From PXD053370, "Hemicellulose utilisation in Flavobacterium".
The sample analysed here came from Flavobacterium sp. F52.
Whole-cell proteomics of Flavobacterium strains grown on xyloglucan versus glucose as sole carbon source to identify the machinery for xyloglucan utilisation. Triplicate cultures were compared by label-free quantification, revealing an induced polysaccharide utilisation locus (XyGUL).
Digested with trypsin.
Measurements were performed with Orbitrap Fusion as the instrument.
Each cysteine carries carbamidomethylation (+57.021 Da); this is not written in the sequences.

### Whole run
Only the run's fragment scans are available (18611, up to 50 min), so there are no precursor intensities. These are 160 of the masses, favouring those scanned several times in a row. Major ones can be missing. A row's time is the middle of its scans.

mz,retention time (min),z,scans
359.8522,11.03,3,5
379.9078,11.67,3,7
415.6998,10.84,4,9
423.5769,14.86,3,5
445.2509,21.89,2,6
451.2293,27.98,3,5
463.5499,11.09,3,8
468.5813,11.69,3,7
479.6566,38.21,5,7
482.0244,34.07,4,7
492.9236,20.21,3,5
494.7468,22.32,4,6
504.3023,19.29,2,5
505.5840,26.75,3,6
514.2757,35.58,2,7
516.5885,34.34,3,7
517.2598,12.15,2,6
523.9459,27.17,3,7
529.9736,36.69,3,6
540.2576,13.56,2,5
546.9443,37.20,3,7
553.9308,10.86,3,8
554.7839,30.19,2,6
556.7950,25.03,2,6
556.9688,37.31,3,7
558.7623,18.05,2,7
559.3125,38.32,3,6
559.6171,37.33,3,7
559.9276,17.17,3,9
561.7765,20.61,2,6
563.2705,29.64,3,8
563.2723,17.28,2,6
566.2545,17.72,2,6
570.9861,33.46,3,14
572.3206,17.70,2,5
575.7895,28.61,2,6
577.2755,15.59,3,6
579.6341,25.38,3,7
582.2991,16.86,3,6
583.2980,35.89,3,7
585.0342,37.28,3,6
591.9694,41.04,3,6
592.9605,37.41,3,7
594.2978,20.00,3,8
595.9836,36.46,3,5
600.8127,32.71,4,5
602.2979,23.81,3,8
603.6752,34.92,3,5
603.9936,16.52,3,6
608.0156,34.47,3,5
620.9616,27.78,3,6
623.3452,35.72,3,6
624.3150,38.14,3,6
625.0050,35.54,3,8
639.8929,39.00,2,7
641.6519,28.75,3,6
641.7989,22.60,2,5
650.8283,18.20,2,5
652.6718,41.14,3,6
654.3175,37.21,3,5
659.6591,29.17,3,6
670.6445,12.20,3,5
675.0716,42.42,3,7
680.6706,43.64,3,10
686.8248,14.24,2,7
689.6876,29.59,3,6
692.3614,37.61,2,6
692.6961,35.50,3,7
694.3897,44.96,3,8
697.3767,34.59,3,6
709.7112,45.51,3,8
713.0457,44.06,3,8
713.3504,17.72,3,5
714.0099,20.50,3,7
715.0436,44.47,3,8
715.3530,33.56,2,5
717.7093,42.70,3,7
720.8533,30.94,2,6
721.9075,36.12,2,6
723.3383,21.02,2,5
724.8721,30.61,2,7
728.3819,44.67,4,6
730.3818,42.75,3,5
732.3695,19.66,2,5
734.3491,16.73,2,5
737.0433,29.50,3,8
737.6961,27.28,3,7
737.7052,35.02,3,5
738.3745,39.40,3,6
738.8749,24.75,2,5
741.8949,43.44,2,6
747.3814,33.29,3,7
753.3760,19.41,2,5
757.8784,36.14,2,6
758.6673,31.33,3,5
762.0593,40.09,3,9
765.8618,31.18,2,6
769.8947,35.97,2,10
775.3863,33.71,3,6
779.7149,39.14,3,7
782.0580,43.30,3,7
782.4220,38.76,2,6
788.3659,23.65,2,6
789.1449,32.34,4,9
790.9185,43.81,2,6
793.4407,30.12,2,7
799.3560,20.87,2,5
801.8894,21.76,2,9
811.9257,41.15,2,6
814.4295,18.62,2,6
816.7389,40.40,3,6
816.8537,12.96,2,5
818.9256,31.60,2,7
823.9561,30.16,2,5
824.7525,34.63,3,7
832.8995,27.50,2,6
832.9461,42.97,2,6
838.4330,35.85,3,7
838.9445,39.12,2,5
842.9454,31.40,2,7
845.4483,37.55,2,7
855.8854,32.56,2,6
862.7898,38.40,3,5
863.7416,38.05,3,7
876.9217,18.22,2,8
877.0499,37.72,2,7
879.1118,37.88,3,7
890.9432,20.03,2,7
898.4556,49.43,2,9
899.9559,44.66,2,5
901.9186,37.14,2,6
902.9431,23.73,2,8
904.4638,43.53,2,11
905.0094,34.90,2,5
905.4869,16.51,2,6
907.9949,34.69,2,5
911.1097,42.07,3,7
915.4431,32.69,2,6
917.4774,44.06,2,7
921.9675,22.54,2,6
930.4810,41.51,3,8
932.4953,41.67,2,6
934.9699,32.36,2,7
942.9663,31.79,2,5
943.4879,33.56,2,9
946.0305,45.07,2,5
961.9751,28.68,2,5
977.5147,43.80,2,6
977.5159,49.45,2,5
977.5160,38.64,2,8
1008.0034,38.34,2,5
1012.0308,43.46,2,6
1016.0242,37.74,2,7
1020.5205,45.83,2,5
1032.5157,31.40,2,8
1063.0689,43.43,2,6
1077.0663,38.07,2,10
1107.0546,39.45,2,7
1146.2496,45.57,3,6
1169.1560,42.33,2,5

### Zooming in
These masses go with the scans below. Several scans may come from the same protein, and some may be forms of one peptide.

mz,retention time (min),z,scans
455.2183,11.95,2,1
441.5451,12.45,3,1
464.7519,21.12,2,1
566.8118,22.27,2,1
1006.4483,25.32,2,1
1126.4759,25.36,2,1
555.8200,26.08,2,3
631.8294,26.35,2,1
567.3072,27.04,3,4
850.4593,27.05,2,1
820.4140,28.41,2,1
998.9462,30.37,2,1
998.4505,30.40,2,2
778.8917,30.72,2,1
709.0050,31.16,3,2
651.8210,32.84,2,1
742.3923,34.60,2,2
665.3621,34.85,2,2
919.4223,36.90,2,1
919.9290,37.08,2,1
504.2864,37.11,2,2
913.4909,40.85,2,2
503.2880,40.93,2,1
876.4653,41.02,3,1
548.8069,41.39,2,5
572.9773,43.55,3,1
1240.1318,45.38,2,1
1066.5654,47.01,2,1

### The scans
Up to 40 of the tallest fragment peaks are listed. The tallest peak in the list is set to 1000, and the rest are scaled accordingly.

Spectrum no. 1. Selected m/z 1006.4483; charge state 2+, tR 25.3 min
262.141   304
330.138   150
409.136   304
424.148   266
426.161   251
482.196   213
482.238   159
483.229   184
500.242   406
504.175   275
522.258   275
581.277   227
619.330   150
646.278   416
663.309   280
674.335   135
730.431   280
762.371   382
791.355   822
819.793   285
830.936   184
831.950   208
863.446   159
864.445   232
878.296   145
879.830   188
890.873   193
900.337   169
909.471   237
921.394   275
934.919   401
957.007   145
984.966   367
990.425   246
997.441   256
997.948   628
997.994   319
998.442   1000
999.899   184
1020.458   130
Matched peaks: y2 = 262.141, y4 = 522.258, y7 = 791.355, y16++ = 921.394, b5 = 500.242, b6 = 663.309, b7 = 762.371, b5-H2O = 482.238, b5-NH3 = 483.229, b6-NH3 = 646.278, p-H2O++ = 997.441, p-NH3++ = 997.948, int NTN = 330.138, p-NH3++ isotope = 998.442
Sequence: AVNTNYVDETNPGDLM[Oxidation]DK
Probability correct: 90%
Could also be: none close
Source protein: Carboxyl-terminal processing protease (SAMN02927916_0938, A0ABY0LD16, Flavobacterium anhuiense)

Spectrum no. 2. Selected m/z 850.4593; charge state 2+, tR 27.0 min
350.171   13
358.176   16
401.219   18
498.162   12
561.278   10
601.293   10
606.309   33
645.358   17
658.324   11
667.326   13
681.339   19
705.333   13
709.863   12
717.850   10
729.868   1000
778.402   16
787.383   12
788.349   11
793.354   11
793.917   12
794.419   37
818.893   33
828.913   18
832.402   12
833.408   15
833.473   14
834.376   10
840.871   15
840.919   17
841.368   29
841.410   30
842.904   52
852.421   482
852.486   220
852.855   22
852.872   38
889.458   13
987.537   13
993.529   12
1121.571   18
Matched peaks: y5 = 645.358, y8 = 987.537, y11++ = 681.339, y12++ = 729.868, y13++ = 793.917, int PPY = 358.176
Sequence: IKPPYNVNELTQQR
Probability correct: 85%
Could also be: something else [15%]
Source protein: Histidinol-phosphate aminotransferase (hisC, A0ABY0LNH6, Flavobacterium anhuiense)

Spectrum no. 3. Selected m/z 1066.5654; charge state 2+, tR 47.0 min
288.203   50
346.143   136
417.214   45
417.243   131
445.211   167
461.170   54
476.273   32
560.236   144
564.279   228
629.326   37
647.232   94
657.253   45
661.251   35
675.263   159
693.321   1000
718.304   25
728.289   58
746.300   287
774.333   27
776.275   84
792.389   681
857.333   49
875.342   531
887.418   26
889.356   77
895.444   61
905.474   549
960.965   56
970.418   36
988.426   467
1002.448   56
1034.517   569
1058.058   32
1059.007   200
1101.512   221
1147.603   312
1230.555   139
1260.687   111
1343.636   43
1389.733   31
Matched peaks: y4 = 476.273, p-NH3++ = 1058.058
Sequence: GTTLGADNGLGVATIMAILESK
Probability correct: 60%
Could also be: something else [40%]
Source protein: Cytosol non-specific dipeptidase (NU08_3654, A0A444VUF1, Flavobacterium anhuiense), if the peptide is right

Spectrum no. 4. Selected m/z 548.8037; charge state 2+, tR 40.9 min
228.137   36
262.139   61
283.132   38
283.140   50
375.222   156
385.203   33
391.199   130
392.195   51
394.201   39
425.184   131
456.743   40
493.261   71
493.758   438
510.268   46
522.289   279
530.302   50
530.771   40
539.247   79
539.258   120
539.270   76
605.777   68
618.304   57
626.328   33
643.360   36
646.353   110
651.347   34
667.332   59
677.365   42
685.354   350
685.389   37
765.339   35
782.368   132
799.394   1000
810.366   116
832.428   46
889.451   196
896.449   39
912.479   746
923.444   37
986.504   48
Matched peaks: y2 = 262.139, y3 = 375.222, y4 = 522.289, y5 = 685.354, y6 = 799.394, y7 = 912.479, y7++ = 456.743, y6-NH3 = 782.368, y6-H2O++ = 391.199, int NYF = 425.184, int YFLD = 539.247
Sequence: ALINYFLDK
Probability correct: 75%
Could also be: ALINYFIDK [25%]
Source protein: Serine--tRNA ligase (NU08_2980, A0A444VWW8, Flavobacterium anhuiense)

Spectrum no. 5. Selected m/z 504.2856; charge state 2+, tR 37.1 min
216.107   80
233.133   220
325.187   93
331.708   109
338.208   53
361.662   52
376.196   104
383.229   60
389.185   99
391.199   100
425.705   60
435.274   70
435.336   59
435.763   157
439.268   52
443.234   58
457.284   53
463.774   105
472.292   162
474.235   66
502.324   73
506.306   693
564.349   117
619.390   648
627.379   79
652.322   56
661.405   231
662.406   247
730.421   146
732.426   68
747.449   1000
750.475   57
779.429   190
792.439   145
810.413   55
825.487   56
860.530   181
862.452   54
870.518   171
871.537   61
Matched peaks: y3 = 435.274, y4 = 506.306, y5 = 619.390, y6 = 747.449, y7 = 860.530, b3 = 389.185, y6-NH3 = 730.421, b3-CH4SO = 325.187, a2 = 233.133
Sequence: M[Oxidation]LQIAFIR
Probability correct: 99%
Could also be: none close
Source protein: Serine--tRNA ligase (NU08_2980, A0A444VWW8, Flavobacterium anhuiense)

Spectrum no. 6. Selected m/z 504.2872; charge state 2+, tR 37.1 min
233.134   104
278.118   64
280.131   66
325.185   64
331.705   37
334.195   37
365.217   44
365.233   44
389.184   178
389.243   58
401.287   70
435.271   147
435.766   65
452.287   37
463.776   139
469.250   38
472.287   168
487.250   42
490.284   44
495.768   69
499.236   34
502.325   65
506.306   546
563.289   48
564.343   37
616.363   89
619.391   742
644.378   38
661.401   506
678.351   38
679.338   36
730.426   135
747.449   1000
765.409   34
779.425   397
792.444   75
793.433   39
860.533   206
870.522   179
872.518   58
Same precursor as scan 5 and at about the same time. Shared peaks include that scan's b3, y3, y4, y5, y6 and y7.
Matched peaks: y3 = 435.271, y4 = 506.306, y5 = 619.391, y6 = 747.449, y7 = 860.533, b3 = 389.184, y6-NH3 = 730.426, b3-CH4SO = 325.185, a2 = 233.134, p-CH4SO++ = 472.287
Sequence: M[Oxidation]LQIAFIR
Probability correct: 99%
Could also be: none close
Source protein: Serine--tRNA ligase (NU08_2980, A0A444VWW8, Flavobacterium anhuiense)

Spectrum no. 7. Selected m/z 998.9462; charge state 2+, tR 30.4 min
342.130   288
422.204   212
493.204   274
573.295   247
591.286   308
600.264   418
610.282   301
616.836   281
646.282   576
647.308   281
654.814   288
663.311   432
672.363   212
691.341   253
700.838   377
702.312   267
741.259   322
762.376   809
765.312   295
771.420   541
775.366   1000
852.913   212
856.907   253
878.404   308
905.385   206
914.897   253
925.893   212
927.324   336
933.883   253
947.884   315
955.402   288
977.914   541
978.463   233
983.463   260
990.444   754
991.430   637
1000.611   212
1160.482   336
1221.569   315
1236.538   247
Matched peaks: y7 = 775.366, y9 = 991.430, b6 = 663.311, b7 = 762.376, y16-NH3++ = 905.385, b6-NH3 = 646.282, p-NH3++ = 990.444, int NTNY = 493.204
Sequence: AVNTNYVDETN[Deamidated]PGDLMDK
Probability correct: 30%
Could also be: AVNTNYVDETNPGDLMDK at M+1 [25%]; something else [45%]
Source protein: Carboxyl-terminal processing protease (SAMN02927916_0938, A0ABY0LD16, Flavobacterium anhuiense), if the peptide is right

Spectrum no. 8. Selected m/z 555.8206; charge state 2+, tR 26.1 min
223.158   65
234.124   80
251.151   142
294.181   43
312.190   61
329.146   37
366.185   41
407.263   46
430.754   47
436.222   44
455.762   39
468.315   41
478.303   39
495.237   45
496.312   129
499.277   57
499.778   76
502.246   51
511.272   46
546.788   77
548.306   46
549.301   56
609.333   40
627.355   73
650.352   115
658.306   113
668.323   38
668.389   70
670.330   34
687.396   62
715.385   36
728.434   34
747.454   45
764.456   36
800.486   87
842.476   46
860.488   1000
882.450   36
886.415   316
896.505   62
Matched peaks: y4 = 436.222, y5 = 549.301, y6 = 650.352, y8 = 860.488, y9++ = 499.277, b2 = 251.151, y8-H2O = 842.476, a2 = 223.158, int PLT-H2O = 294.181, int PLT = 312.190, int PLTLA = 496.312, int PLTLAM = 627.355
Sequence: LHPLTLAMSK
Probability correct: 99%
Could also be: none close

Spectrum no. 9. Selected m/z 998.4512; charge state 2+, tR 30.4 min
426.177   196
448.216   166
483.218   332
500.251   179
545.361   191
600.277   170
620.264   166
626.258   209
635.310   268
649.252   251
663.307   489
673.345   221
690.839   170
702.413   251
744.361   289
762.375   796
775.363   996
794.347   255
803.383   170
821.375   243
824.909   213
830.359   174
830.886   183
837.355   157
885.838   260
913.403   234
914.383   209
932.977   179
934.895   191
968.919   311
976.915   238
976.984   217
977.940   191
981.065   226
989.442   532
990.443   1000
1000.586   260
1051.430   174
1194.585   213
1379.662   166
Against scan 1, this peptide measures about 15.99 Da lighter. Shared peaks include that scan's b5, b6 and b7. Moved by the same mass, divided by the ion's charge: that scan's y7 to 775.363, y16++ to 913.403.
Matched peaks: y7 = 775.363, y9 = 990.443, y16++ = 913.403, b5 = 500.251, b6 = 663.307, b7 = 762.375, b5-NH3 = 483.218, b7-H2O = 744.361, a6 = 635.310, p-H2O++ = 989.442
Sequence: AVNTNYVDETNPGDLMDK
Probability correct: 90%
Could also be: none close
Source protein: Carboxyl-terminal processing protease (SAMN02927916_0938, A0ABY0LD16, Flavobacterium anhuiense)

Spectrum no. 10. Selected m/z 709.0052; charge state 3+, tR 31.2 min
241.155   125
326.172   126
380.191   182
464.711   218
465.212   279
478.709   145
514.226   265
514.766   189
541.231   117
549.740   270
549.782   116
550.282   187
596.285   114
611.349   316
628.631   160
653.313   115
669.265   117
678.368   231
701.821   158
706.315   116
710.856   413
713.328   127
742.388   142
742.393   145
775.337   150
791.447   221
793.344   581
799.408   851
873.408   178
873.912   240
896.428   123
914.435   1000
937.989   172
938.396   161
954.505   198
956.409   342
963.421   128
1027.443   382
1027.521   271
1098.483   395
Matched peaks: y5 = 611.349, y6 = 742.393, y7 = 799.408, y8 = 914.435, y9 = 1027.521, y10++ = 549.782, y16++ = 873.408, b3 = 380.191, b6 = 706.315, b7 = 793.344, b8 = 956.409, b8++ = 478.709, b9 = 1027.443, b9++ = 514.226, b10 = 1098.483, b10++ = 549.740, y8-H2O = 896.428, b7-H2O = 775.337, b8-H2O = 938.396, b10-NH3++ = 541.231, y16++ isotope = 873.912
Sequence: IEHPDNSYAALDGMVEHVK
Probability correct: 99%
Could also be: none close
Source protein: Serine--tRNA ligase (NU08_2980, A0A444VWW8, Flavobacterium anhuiense)

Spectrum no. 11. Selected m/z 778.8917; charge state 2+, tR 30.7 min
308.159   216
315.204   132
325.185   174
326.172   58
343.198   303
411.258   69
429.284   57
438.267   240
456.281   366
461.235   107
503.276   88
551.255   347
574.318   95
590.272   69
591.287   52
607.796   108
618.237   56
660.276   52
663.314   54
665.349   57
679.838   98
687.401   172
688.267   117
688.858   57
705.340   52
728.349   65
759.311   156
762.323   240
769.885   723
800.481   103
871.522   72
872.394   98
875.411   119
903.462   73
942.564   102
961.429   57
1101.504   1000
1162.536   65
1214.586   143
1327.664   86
Matched peaks: y4 = 461.235, y5 = 590.272, y7 = 762.323, y8 = 875.411, y10 = 1101.504, y10++ = 551.255, y11 = 1214.586, y11++ = 607.796, y12 = 1327.664, b3 = 343.198, b4 = 456.281, b3-H2O = 325.185, b3-NH3 = 326.172, b4-H2O = 438.267, b6-NH3 = 665.349, a3 = 315.204, p-H2O++ = 769.885
Sequence: QTILPEIGDEGQEK
Probability correct: 99%
Could also be: none close
Source protein: Molybdopterin-synthase adenylyltransferase (NU08_3766, A0A444VUP1, Flavobacterium anhuiense)

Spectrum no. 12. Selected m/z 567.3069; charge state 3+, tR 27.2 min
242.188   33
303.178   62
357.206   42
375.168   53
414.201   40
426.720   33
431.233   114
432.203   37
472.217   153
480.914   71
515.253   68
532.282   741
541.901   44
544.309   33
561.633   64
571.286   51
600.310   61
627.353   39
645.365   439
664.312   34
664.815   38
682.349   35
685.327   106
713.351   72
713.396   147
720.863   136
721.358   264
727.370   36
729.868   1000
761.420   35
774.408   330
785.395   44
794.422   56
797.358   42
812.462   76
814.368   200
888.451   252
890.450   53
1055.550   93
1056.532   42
Matched peaks: y2 = 303.178, y3 = 431.233, y4 = 532.282, y5 = 645.365, y6 = 774.408, y7 = 888.451, y12++ = 729.868, b2 = 242.188, b6 = 713.396, b6++ = 357.206, b7 = 812.462, b9 = 1055.550, y4-NH3 = 515.253, y5-H2O = 627.353, y12-H2O++ = 720.863, y12-NH3++ = 721.358, y13-NH3++ = 785.395, p-NH3+++ = 561.633, int PYN = 375.168, int PPYN = 472.217, int PPYNV = 571.286, int PPYNVN = 685.327
Sequence: IKPPYNVNELTQQR
Probability correct: 99%
Could also be: none close
Source protein: Histidinol-phosphate aminotransferase (hisC, A0ABY0LNH6, Flavobacterium anhuiense)

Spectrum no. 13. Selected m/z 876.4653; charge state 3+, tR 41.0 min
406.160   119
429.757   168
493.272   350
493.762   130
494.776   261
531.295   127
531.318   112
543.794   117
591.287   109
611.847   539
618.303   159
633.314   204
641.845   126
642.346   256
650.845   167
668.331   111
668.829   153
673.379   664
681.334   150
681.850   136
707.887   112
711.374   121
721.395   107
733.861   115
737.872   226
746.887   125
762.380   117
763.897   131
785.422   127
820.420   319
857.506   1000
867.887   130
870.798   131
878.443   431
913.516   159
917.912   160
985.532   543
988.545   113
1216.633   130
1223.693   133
Matched peaks: y9 = 857.506, y10 = 988.545, y10++ = 494.776, y13++ = 673.379, b12++ = 591.287, b15++ = 746.887, b16++ = 820.420, b14-H2O++ = 681.334, b15-H2O++ = 737.872
Sequence: AGSITTDHGVIETPIFMPVGTVASVK
Probability correct: 60%
Could also be: something else [40%]
Source protein: Queuine tRNA-ribosyltransferase (tgt, A0ABY0M4W4, Flavobacterium anhuiense), if the peptide is right

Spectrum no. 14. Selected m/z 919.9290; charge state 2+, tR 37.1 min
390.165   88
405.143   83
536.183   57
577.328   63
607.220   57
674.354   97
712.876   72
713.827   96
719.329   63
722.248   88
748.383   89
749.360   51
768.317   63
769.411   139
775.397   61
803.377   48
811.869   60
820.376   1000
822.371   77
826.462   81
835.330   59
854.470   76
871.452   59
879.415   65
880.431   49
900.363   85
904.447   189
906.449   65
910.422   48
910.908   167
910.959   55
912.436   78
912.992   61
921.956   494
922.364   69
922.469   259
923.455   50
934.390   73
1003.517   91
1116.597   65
Matched peaks: y6 = 674.354, y7 = 775.397, y8 = 904.447, y9 = 1003.517, y10 = 1116.597, b4 = 405.143, b5 = 536.183, b6 = 607.220, b7 = 722.248, b8 = 835.330, b9 = 934.390, p-H2O++ = 910.422, p-NH3++ = 910.908
Sequence: MSADMADLVETSNNIAR at M+1
Probability correct: 99%
Could also be: none close
Source protein: Cytosol non-specific dipeptidase (NU08_3654, A0A444VUF1, Flavobacterium anhuiense)

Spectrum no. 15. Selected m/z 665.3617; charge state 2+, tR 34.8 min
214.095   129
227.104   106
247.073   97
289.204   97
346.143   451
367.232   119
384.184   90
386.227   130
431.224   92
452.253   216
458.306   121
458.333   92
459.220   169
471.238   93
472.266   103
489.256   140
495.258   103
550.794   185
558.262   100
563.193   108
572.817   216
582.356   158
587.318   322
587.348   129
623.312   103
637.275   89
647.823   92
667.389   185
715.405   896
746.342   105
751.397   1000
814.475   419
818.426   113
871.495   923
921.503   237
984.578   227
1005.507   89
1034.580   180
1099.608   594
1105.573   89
Matched peaks: y4 = 458.306, y5 = 587.348, y6 = 715.405, y7 = 814.475, y8 = 871.495, y9 = 984.578, y10 = 1099.608, b3 = 346.143, b4 = 459.220, int MD = 247.073
Sequence: VMDLGVQEGIIR
Probability correct: 90%
Could also be: VMDLGVQEGLLR [5%]
Source protein: Cytosol non-specific dipeptidase (NU08_3654, A0A444VUF1, Flavobacterium anhuiense)

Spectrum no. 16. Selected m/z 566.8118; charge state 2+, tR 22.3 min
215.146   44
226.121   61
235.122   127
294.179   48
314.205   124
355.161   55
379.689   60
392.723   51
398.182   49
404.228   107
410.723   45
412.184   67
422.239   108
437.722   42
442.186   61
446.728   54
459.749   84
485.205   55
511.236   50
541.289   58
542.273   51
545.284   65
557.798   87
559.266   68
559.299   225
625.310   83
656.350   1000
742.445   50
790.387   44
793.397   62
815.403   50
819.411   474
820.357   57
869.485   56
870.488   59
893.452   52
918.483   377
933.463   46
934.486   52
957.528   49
Matched peaks: y2 = 294.179, y3 = 422.239, y4 = 559.299, y5 = 656.350, y6 = 819.411, y7 = 918.483, y7++ = 459.749, b3 = 314.205, y3-H2O = 404.228, y4-H2O = 541.289, y4-NH3 = 542.273, p-H2O++ = 557.798, int YPH = 398.182
Sequence: TLVYPHQFK
Probability correct: 99%
Could also be: none close
Source protein: ABC transporter-like protein (fbpC2, A0A1G5JDT3, Flavobacterium anhuiense)

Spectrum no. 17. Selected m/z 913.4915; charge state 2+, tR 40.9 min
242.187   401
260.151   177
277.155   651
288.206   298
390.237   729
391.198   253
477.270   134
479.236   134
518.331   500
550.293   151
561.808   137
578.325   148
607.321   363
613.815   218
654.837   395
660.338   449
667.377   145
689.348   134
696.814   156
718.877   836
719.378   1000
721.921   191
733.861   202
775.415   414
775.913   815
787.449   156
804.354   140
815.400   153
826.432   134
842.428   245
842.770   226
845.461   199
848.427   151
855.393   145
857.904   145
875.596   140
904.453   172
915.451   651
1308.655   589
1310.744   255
Matched peaks: y2 = 288.206, y4 = 550.293, y5 = 607.321, y11 = 1308.655, y11++ = 654.837, y12++ = 718.877, y13++ = 775.415, b2 = 277.155, b3 = 390.237, b4 = 518.331, b14++ = 826.432, int LK = 242.187, y12++ isotope = 719.378
Sequence: YILKPNDYLVGFDIR
Probability correct: 99%
Could also be: none close
Source protein: Membrane protein insertase YidC (yidC, A0ABY0LIV7, Flavobacterium anhuiense)

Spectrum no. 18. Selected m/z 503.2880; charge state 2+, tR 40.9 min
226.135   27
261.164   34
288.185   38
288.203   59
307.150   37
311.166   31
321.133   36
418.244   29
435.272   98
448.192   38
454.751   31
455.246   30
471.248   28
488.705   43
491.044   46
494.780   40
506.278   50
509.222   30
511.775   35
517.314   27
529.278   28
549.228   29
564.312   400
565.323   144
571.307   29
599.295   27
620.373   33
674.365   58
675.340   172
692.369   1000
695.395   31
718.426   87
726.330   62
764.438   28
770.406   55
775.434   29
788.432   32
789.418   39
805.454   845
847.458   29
Matched peaks: y2 = 288.203, y3 = 435.272, y4 = 564.312, y5 = 692.369, y6 = 805.454, b5 = 571.307, y3-NH3 = 418.244, y5-H2O = 674.365, y5-NH3 = 675.340, y6-NH3 = 788.432, p-NH3++ = 494.780
Sequence: SIIQEFLR
Probability correct: 99%
Could also be: none close
Source protein: Molybdopterin-synthase adenylyltransferase (NU08_3766, A0A444VUP1, Flavobacterium anhuiense)

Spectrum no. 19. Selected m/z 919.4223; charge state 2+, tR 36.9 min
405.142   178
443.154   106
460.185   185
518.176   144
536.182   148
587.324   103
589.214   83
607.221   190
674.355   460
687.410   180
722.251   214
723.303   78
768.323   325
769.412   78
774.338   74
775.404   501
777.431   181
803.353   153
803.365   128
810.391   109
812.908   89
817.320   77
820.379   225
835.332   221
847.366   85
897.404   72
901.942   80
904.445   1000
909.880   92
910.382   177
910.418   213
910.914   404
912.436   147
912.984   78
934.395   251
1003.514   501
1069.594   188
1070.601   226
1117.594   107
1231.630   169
Matched peaks: y5 = 587.324, y6 = 674.355, y7 = 775.404, y8 = 904.445, y9 = 1003.514, y11 = 1231.630, y15++ = 810.391, b4 = 405.142, b5 = 536.182, b6 = 607.221, b7 = 722.251, b8 = 835.332, b9 = 934.395, b5-H2O = 518.176, b6-H2O = 589.214, b8-H2O = 817.320, p-H2O++ = 910.418, p-NH3++ = 910.914
Sequence: MSADMADLVETSNNIAR
Probability correct: 99%
Could also be: none close
Source protein: Cytosol non-specific dipeptidase (NU08_3654, A0A444VUF1, Flavobacterium anhuiense)

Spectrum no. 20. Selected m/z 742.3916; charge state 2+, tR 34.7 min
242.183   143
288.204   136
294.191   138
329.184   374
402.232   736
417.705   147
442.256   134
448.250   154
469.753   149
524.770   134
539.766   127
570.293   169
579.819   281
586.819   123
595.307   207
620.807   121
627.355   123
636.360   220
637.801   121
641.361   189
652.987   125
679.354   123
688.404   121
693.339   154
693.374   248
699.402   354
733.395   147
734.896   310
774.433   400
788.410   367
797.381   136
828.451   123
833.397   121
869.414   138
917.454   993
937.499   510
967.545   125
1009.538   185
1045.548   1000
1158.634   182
Matched peaks: y4 = 402.232, y8 = 774.433, y9 = 937.499, b4 = 329.184, b8 = 797.381, p-H2O++ = 733.395
Sequence: TLGGFAYSATLPSAK
Probability correct: 90%
Could also be: none close
Source protein: Membrane protein insertase YidC (yidC, A0ABY0LIV7, Flavobacterium anhuiense)

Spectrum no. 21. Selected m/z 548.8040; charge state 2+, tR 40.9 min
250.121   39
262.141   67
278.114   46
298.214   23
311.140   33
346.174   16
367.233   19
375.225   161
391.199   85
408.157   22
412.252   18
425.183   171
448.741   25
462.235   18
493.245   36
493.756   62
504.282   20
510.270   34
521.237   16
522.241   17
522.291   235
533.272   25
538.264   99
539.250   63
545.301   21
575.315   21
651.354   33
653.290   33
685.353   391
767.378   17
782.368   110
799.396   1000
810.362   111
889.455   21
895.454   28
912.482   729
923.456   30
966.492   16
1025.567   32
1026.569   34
Matched peaks: y2 = 262.141, y3 = 375.225, y4 = 522.291, y5 = 685.353, y6 = 799.396, y7 = 912.482, y8 = 1025.567, b3 = 298.214, b4 = 412.252, b5 = 575.315, y4-H2O = 504.282, y6-NH3 = 782.368, y6-H2O++ = 391.199, y7-NH3 = 895.454, int NY = 278.114, int YF = 311.140, int NYF = 425.183, int INYF = 538.264, int YFLD = 539.250, y8 isotope = 1026.569
Sequence: ALINYFLDK
Probability correct: 75%
Could also be: ALINYFIDK [25%]
Source protein: Serine--tRNA ligase (NU08_2980, A0A444VWW8, Flavobacterium anhuiense)

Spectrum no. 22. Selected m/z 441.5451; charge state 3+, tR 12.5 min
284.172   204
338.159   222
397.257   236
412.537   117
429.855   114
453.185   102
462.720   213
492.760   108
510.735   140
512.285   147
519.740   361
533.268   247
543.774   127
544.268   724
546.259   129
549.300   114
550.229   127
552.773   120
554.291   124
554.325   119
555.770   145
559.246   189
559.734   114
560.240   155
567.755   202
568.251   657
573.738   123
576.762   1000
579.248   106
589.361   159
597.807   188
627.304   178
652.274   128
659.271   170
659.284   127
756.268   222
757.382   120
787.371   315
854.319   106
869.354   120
Matched peaks: y2 = 284.172, y3 = 397.257, y4 = 512.285, y7 = 787.371, y8++ = 462.720, y10++ = 519.740, y11++ = 576.762, y10-H2O++ = 510.735, y11-H2O++ = 567.755, y11-NH3++ = 568.251
Sequence: GLNGGHSGMDIHK
Probability correct: 99%
Could also be: none close
Source protein: Cytosol non-specific dipeptidase (NU08_3654, A0A444VUF1, Flavobacterium anhuiense)

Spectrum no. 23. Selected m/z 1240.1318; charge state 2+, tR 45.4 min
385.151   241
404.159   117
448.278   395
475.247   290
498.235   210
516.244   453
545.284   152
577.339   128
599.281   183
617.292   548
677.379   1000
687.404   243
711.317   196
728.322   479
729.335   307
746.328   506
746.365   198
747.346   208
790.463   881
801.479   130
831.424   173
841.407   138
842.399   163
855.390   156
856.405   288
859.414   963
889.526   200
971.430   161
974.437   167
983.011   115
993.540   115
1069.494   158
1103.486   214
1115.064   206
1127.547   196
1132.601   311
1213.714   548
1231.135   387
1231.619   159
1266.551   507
Matched peaks: y4 = 448.278, y6 = 677.379, y7 = 790.463, y8 = 889.526, y11 = 1213.714, b4 = 516.244, b5 = 617.292, b6 = 746.328, b7 = 859.414, b8 = 974.437, b9 = 1103.486, b10 = 1266.551, b3-H2O = 385.151, b4-H2O = 498.235, b5-H2O = 599.281, b6-H2O = 728.322, b7-H2O = 841.407, a7 = 831.424, p-H2O++ = 1231.135, p-NH3++ = 1231.619
Sequence: ESWLTEIDEYPNLVITQTLSK
Probability correct: 99%
Could also be: none close
Source protein: Histidinol-phosphate aminotransferase (hisC, A0ABY0LNH6, Flavobacterium anhuiense)

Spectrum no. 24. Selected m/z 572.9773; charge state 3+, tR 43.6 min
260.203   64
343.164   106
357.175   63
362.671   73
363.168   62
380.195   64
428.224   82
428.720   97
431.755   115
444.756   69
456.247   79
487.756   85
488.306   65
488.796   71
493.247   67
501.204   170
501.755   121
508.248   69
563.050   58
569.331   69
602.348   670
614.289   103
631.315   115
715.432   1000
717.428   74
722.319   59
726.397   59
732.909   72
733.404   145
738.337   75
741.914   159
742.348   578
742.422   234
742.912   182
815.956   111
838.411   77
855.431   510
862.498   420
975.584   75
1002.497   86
Matched peaks: y4 = 488.306, y5 = 602.348, y6 = 715.432, y7 = 862.498, y7++ = 431.755, y8 = 975.584, y12++ = 741.914, b4 = 501.204, b5 = 614.289, b6 = 742.348, b7 = 855.431, b7++ = 428.224, b8 = 1002.497, b8++ = 501.755, y12-H2O++ = 732.909, y12-NH3++ = 733.404, b6-H2O++ = 362.671, b6-NH3++ = 363.168, b7-NH3 = 838.411, int LNE = 357.175, int EHLQ = 508.248, y12++ isotope = 742.422
Sequence: SFEHLQLFLNEVLK
Probability correct: 90%
Could also be: none close

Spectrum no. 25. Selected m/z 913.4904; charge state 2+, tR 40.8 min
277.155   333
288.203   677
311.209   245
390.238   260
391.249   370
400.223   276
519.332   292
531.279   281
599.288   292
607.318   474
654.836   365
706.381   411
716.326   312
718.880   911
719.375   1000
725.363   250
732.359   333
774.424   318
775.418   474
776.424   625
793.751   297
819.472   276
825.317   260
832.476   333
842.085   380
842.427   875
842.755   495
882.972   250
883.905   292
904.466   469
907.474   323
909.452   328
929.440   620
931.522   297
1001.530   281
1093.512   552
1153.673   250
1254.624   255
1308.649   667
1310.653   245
The same precursor as scan 17 and at about the same time. The peaks in common include scan 17's b2, b3, y2, y5, y11, y11++, y12++ and y13++.
Matched peaks: y2 = 288.203, y5 = 607.318, y6 = 706.381, y7 = 819.472, y11 = 1308.649, y11++ = 654.836, y12++ = 718.880, y13++ = 775.418, b2 = 277.155, b3 = 390.238
Sequence: YILKPNDYLVGFDIR
Probability correct: 99%
Could also be: none close
Source protein: Membrane protein insertase YidC (yidC, A0ABY0LIV7, Flavobacterium anhuiense)

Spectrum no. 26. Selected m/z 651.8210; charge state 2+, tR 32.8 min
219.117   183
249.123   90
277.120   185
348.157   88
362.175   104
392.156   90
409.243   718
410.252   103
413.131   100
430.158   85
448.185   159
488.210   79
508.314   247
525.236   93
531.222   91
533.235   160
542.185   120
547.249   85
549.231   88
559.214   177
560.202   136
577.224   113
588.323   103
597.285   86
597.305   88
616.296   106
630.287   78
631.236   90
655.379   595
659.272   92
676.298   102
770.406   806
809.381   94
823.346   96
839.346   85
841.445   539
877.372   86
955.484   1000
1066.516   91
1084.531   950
Matched peaks: y3 = 409.243, y4 = 508.314, y5 = 655.379, y6 = 770.406, y7 = 841.445, y8 = 955.484, y9 = 1084.531, y10++ = 616.296, b2 = 219.117, b3 = 348.157, b5 = 533.235, y9-H2O = 1066.516, b6-NH3 = 631.236, b8-NH3 = 877.372, int FE-CO = 249.123, int FE = 277.120, int ENAD = 430.158, int NADF = 448.185, int DFVY = 525.236
Sequence: AFENADFVYVK
Probability correct: 99%
Could also be: none close
Source protein: N-succinylornithine carbamoyltransferase (argF', A0AAC9GKB0, Flavobacterium anhuiense)

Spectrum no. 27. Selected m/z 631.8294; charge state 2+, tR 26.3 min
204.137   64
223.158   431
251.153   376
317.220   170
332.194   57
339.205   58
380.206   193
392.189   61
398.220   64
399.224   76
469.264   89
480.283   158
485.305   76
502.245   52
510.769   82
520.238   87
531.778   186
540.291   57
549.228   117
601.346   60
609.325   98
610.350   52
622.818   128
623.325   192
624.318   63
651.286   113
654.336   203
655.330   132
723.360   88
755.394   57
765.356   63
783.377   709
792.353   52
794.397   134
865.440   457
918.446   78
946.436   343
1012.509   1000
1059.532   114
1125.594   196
Matched peaks: y2 = 204.137, y3 = 317.220, y4 = 480.283, y5 = 609.325, y6 = 723.360, y7 = 794.397, y8 = 865.440, y9 = 1012.509, y10 = 1125.594, b2 = 251.153, b3 = 398.220, b4 = 469.264, b5 = 540.291, b6 = 654.336, b7 = 783.377, b7++ = 392.189, b8 = 946.436, b9 = 1059.532, b3-H2O = 380.206, b7-H2O = 765.356, a2 = 223.158, a8 = 918.446, p-H2O++ = 622.818, p-NH3++ = 623.325, int LFA = 332.194, int NEYL = 520.238
Sequence: HLFAANEYLGK
Probability correct: 99%
Could also be: none close
Source protein: Queuine tRNA-ribosyltransferase (tgt, A0ABY0M4W4, Flavobacterium anhuiense)

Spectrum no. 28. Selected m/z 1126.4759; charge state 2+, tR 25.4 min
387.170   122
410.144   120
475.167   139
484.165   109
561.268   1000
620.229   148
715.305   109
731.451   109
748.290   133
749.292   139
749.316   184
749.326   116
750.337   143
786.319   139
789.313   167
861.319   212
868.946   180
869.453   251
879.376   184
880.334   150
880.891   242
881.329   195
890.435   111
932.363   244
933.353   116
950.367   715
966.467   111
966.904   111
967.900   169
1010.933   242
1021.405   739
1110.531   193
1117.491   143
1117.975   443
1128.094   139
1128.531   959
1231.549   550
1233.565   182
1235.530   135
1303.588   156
Matched peaks: y5 = 561.268, y7 = 749.326, y11 = 1231.549, y16++ = 880.891, y18++ = 966.904, b6 = 620.229, b7 = 748.290, b9 = 950.367, b10 = 1021.405, b8-H2O = 861.319, b9-H2O = 932.363, b9-NH3 = 933.353, p-H2O++ = 1117.491, p-NH3++ = 1117.975, int MPDM = 475.167
Sequence: MTSGDQQMAAPQQEGMPDMAK
Probability correct: 90%
Could also be: none close
Source protein: Membrane protein insertase YidC (yidC, A0ABY0LIV7, Flavobacterium anhuiense)

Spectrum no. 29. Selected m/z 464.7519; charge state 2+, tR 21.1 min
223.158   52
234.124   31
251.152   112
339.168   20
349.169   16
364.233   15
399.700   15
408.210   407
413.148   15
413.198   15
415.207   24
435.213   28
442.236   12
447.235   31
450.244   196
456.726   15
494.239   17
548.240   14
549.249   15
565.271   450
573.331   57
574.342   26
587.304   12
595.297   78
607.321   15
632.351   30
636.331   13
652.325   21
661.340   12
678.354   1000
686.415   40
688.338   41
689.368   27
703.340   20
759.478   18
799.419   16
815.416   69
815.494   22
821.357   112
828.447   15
Matched peaks: y4 = 494.239, y5 = 565.271, y6 = 678.354, b2 = 251.152, b3 = 364.233, b6 = 607.321, y5-NH3 = 548.240, y6-NH3 = 661.340, a2 = 223.158
Sequence: HILAGDFR
Probability correct: 50%
Could also be: IHLAGDFR [45%]
Source protein: Queuine tRNA-ribosyltransferase (tgt, A0ABY0M4W4, Flavobacterium anhuiense), if the peptide is right

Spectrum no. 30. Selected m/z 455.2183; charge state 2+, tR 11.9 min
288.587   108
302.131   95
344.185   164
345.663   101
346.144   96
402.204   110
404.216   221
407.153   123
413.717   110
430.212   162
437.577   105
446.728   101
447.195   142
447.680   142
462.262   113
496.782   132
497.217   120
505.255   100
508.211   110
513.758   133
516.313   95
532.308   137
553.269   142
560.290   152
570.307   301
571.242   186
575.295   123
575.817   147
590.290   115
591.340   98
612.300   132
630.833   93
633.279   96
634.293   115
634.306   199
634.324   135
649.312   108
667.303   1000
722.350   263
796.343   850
Matched peaks: y5 = 667.303, y6 = 796.343, int YDQ = 407.153
Sequence: IEYDQNK
Probability correct: 35%
Could also be: something else [65%]
Source protein: N-succinylornithine carbamoyltransferase (argF', A0AAC9GKB0, Flavobacterium anhuiense), if the peptide is right

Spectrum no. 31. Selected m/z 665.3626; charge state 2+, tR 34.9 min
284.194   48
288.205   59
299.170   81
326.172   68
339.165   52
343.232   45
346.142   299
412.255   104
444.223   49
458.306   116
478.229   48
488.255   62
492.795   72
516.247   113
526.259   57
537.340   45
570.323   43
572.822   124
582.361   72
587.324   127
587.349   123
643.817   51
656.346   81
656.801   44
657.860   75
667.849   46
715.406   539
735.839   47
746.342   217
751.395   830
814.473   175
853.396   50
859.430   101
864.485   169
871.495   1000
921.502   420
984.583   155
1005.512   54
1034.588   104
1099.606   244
Same precursor as scan 15 and at about the same time. The peaks in common include scan 15's b3, y4, y5, y6, y7, y8, y9 and y10.
Matched peaks: y2 = 288.205, y4 = 458.306, y5 = 587.349, y6 = 715.406, y7 = 814.473, y8 = 871.495, y9 = 984.583, y9++ = 492.795, y10 = 1099.606, b3 = 346.142, b5 = 516.247, y5-NH3 = 570.323, a5 = 488.255, int GII = 284.194
Sequence: VMDLGVQEGIIR
Probability correct: 90%
Could also be: VMDLGVQEGLLR [5%]
Source protein: Cytosol non-specific dipeptidase (NU08_3654, A0A444VUF1, Flavobacterium anhuiense)

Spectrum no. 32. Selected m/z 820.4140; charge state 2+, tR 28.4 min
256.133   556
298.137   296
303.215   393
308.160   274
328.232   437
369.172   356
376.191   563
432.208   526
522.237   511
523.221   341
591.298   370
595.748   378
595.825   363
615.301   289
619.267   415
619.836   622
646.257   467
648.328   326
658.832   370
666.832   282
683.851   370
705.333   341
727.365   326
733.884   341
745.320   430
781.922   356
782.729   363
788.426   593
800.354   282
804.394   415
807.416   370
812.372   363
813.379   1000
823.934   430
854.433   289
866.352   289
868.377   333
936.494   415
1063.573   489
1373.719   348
Matched peaks: y7 = 788.426, y9 = 1063.573, y12++ = 683.851, b7 = 705.333, b3-H2O = 256.133
Sequence: SSVESSKFDLANSLR
Probability correct: 90%
Could also be: none close
Source protein: Cytosol non-specific dipeptidase (NU08_3654, A0A444VUF1, Flavobacterium anhuiense)

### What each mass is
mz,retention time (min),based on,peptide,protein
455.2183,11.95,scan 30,IEYDQNK (only a guess),"argF', if the peptide is right"
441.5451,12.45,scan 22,GLNGGHSGMDIHK,Cytosol non-specific dipeptidase (A0A444VUF1)
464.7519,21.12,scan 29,HILAGDFR (only a guess),"tgt, if the peptide is right"
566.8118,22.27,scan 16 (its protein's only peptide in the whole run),TLVYPHQFK,fbpC2 (rests on one peptide)
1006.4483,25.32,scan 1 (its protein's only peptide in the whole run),AVNTNYVDETNPGDLM[Oxidation]DK,Carboxyl-terminal processing protease (A0ABY0LD16) (rests on one peptide)
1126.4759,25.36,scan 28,MTSGDQQMAAPQQEGMPDMAK,yidC
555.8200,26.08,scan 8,LHPLTLAMSK,-
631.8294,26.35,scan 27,HLFAANEYLGK,tgt
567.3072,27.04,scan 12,IKPPYNVNELTQQR,hisC
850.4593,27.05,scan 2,IKPPYNVNELTQQR,hisC
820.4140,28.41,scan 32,SSVESSKFDLANSLR,Cytosol non-specific dipeptidase (A0A444VUF1)
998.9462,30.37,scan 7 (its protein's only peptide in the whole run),AVNTNYVDETN[Deamidated]PGDLMDK (only a guess),"Carboxyl-terminal processing protease (A0ABY0LD16), if the peptide is right (rests on one peptide)"
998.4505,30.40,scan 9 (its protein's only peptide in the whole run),AVNTNYVDETNPGDLMDK,Carboxyl-terminal processing protease (A0ABY0LD16) (rests on one peptide)
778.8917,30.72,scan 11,QTILPEIGDEGQEK,Molybdopterin-synthase adenylyltransferase (A0A444VUP1)
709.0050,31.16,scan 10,IEHPDNSYAALDGMVEHVK,Serine--tRNA ligase (A0A444VWW8)
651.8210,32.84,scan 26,AFENADFVYVK,argF'
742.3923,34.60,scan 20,TLGGFAYSATLPSAK,yidC
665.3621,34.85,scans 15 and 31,VMDLGVQEGIIR,Cytosol non-specific dipeptidase (A0A444VUF1)
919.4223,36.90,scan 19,MSADMADLVETSNNIAR,Cytosol non-specific dipeptidase (A0A444VUF1)
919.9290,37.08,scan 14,MSADMADLVETSNNIAR at M+1,Cytosol non-specific dipeptidase (A0A444VUF1)
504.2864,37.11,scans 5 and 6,M[Oxidation]LQIAFIR,Serine--tRNA ligase (A0A444VWW8)
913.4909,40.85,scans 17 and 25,YILKPNDYLVGFDIR,yidC
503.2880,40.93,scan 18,SIIQEFLR,Molybdopterin-synthase adenylyltransferase (A0A444VUP1)
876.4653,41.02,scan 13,AGSITTDHGVIETPIFMPVGTVASVK (uncertain),"tgt, if the peptide is right"
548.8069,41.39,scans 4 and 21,ALINYFLDK (I or L uncertain),Serine--tRNA ligase (A0A444VWW8)
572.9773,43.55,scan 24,SFEHLQLFLNEVLK,-
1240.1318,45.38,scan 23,ESWLTEIDEYPNLVITQTLSK,hisC
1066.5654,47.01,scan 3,GTTLGADNGLGVATIMAILESK (uncertain),"Cytosol non-specific dipeptidase (A0A444VUF1), if the peptide is right"

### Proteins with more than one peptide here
- Scans 2, 12 and 23: 2 peptides of Histidinol-phosphate aminotransferase (hisC, A0ABY0LNH6, Flavobacterium anhuiense). These scans cover residues 190-210 and 235-248 of its 348 residues.
- Scans 4, 5, 6, 10 and 21: 3 peptides of Serine--tRNA ligase (NU08_2980, A0A444VWW8, Flavobacterium anhuiense). These scans cover residues 1-8, 179-187 and 291-309 of its 423 residues.
- Scans 11 and 18: 2 peptides of Molybdopterin-synthase adenylyltransferase (NU08_3766, A0A444VUP1, Flavobacterium anhuiense). These scans cover residues 2-9 and 13-26 of its 236 residues.
- Scans 14, 15, 19, 22, 31 and 32: 4 peptides of Cytosol non-specific dipeptidase (NU08_3654, A0A444VUF1, Flavobacterium anhuiense). These scans cover residues 211-223, 312-323, 335-351 and 367-381 of its 486 residues. Scan 3 may belong here too.
- Scans 17, 20, 25 and 28: 3 peptides of Membrane protein insertase YidC (yidC, A0ABY0LIV7, Flavobacterium anhuiense). These scans cover residues 81-95, 194-208 and 526-546 of its 640 residues.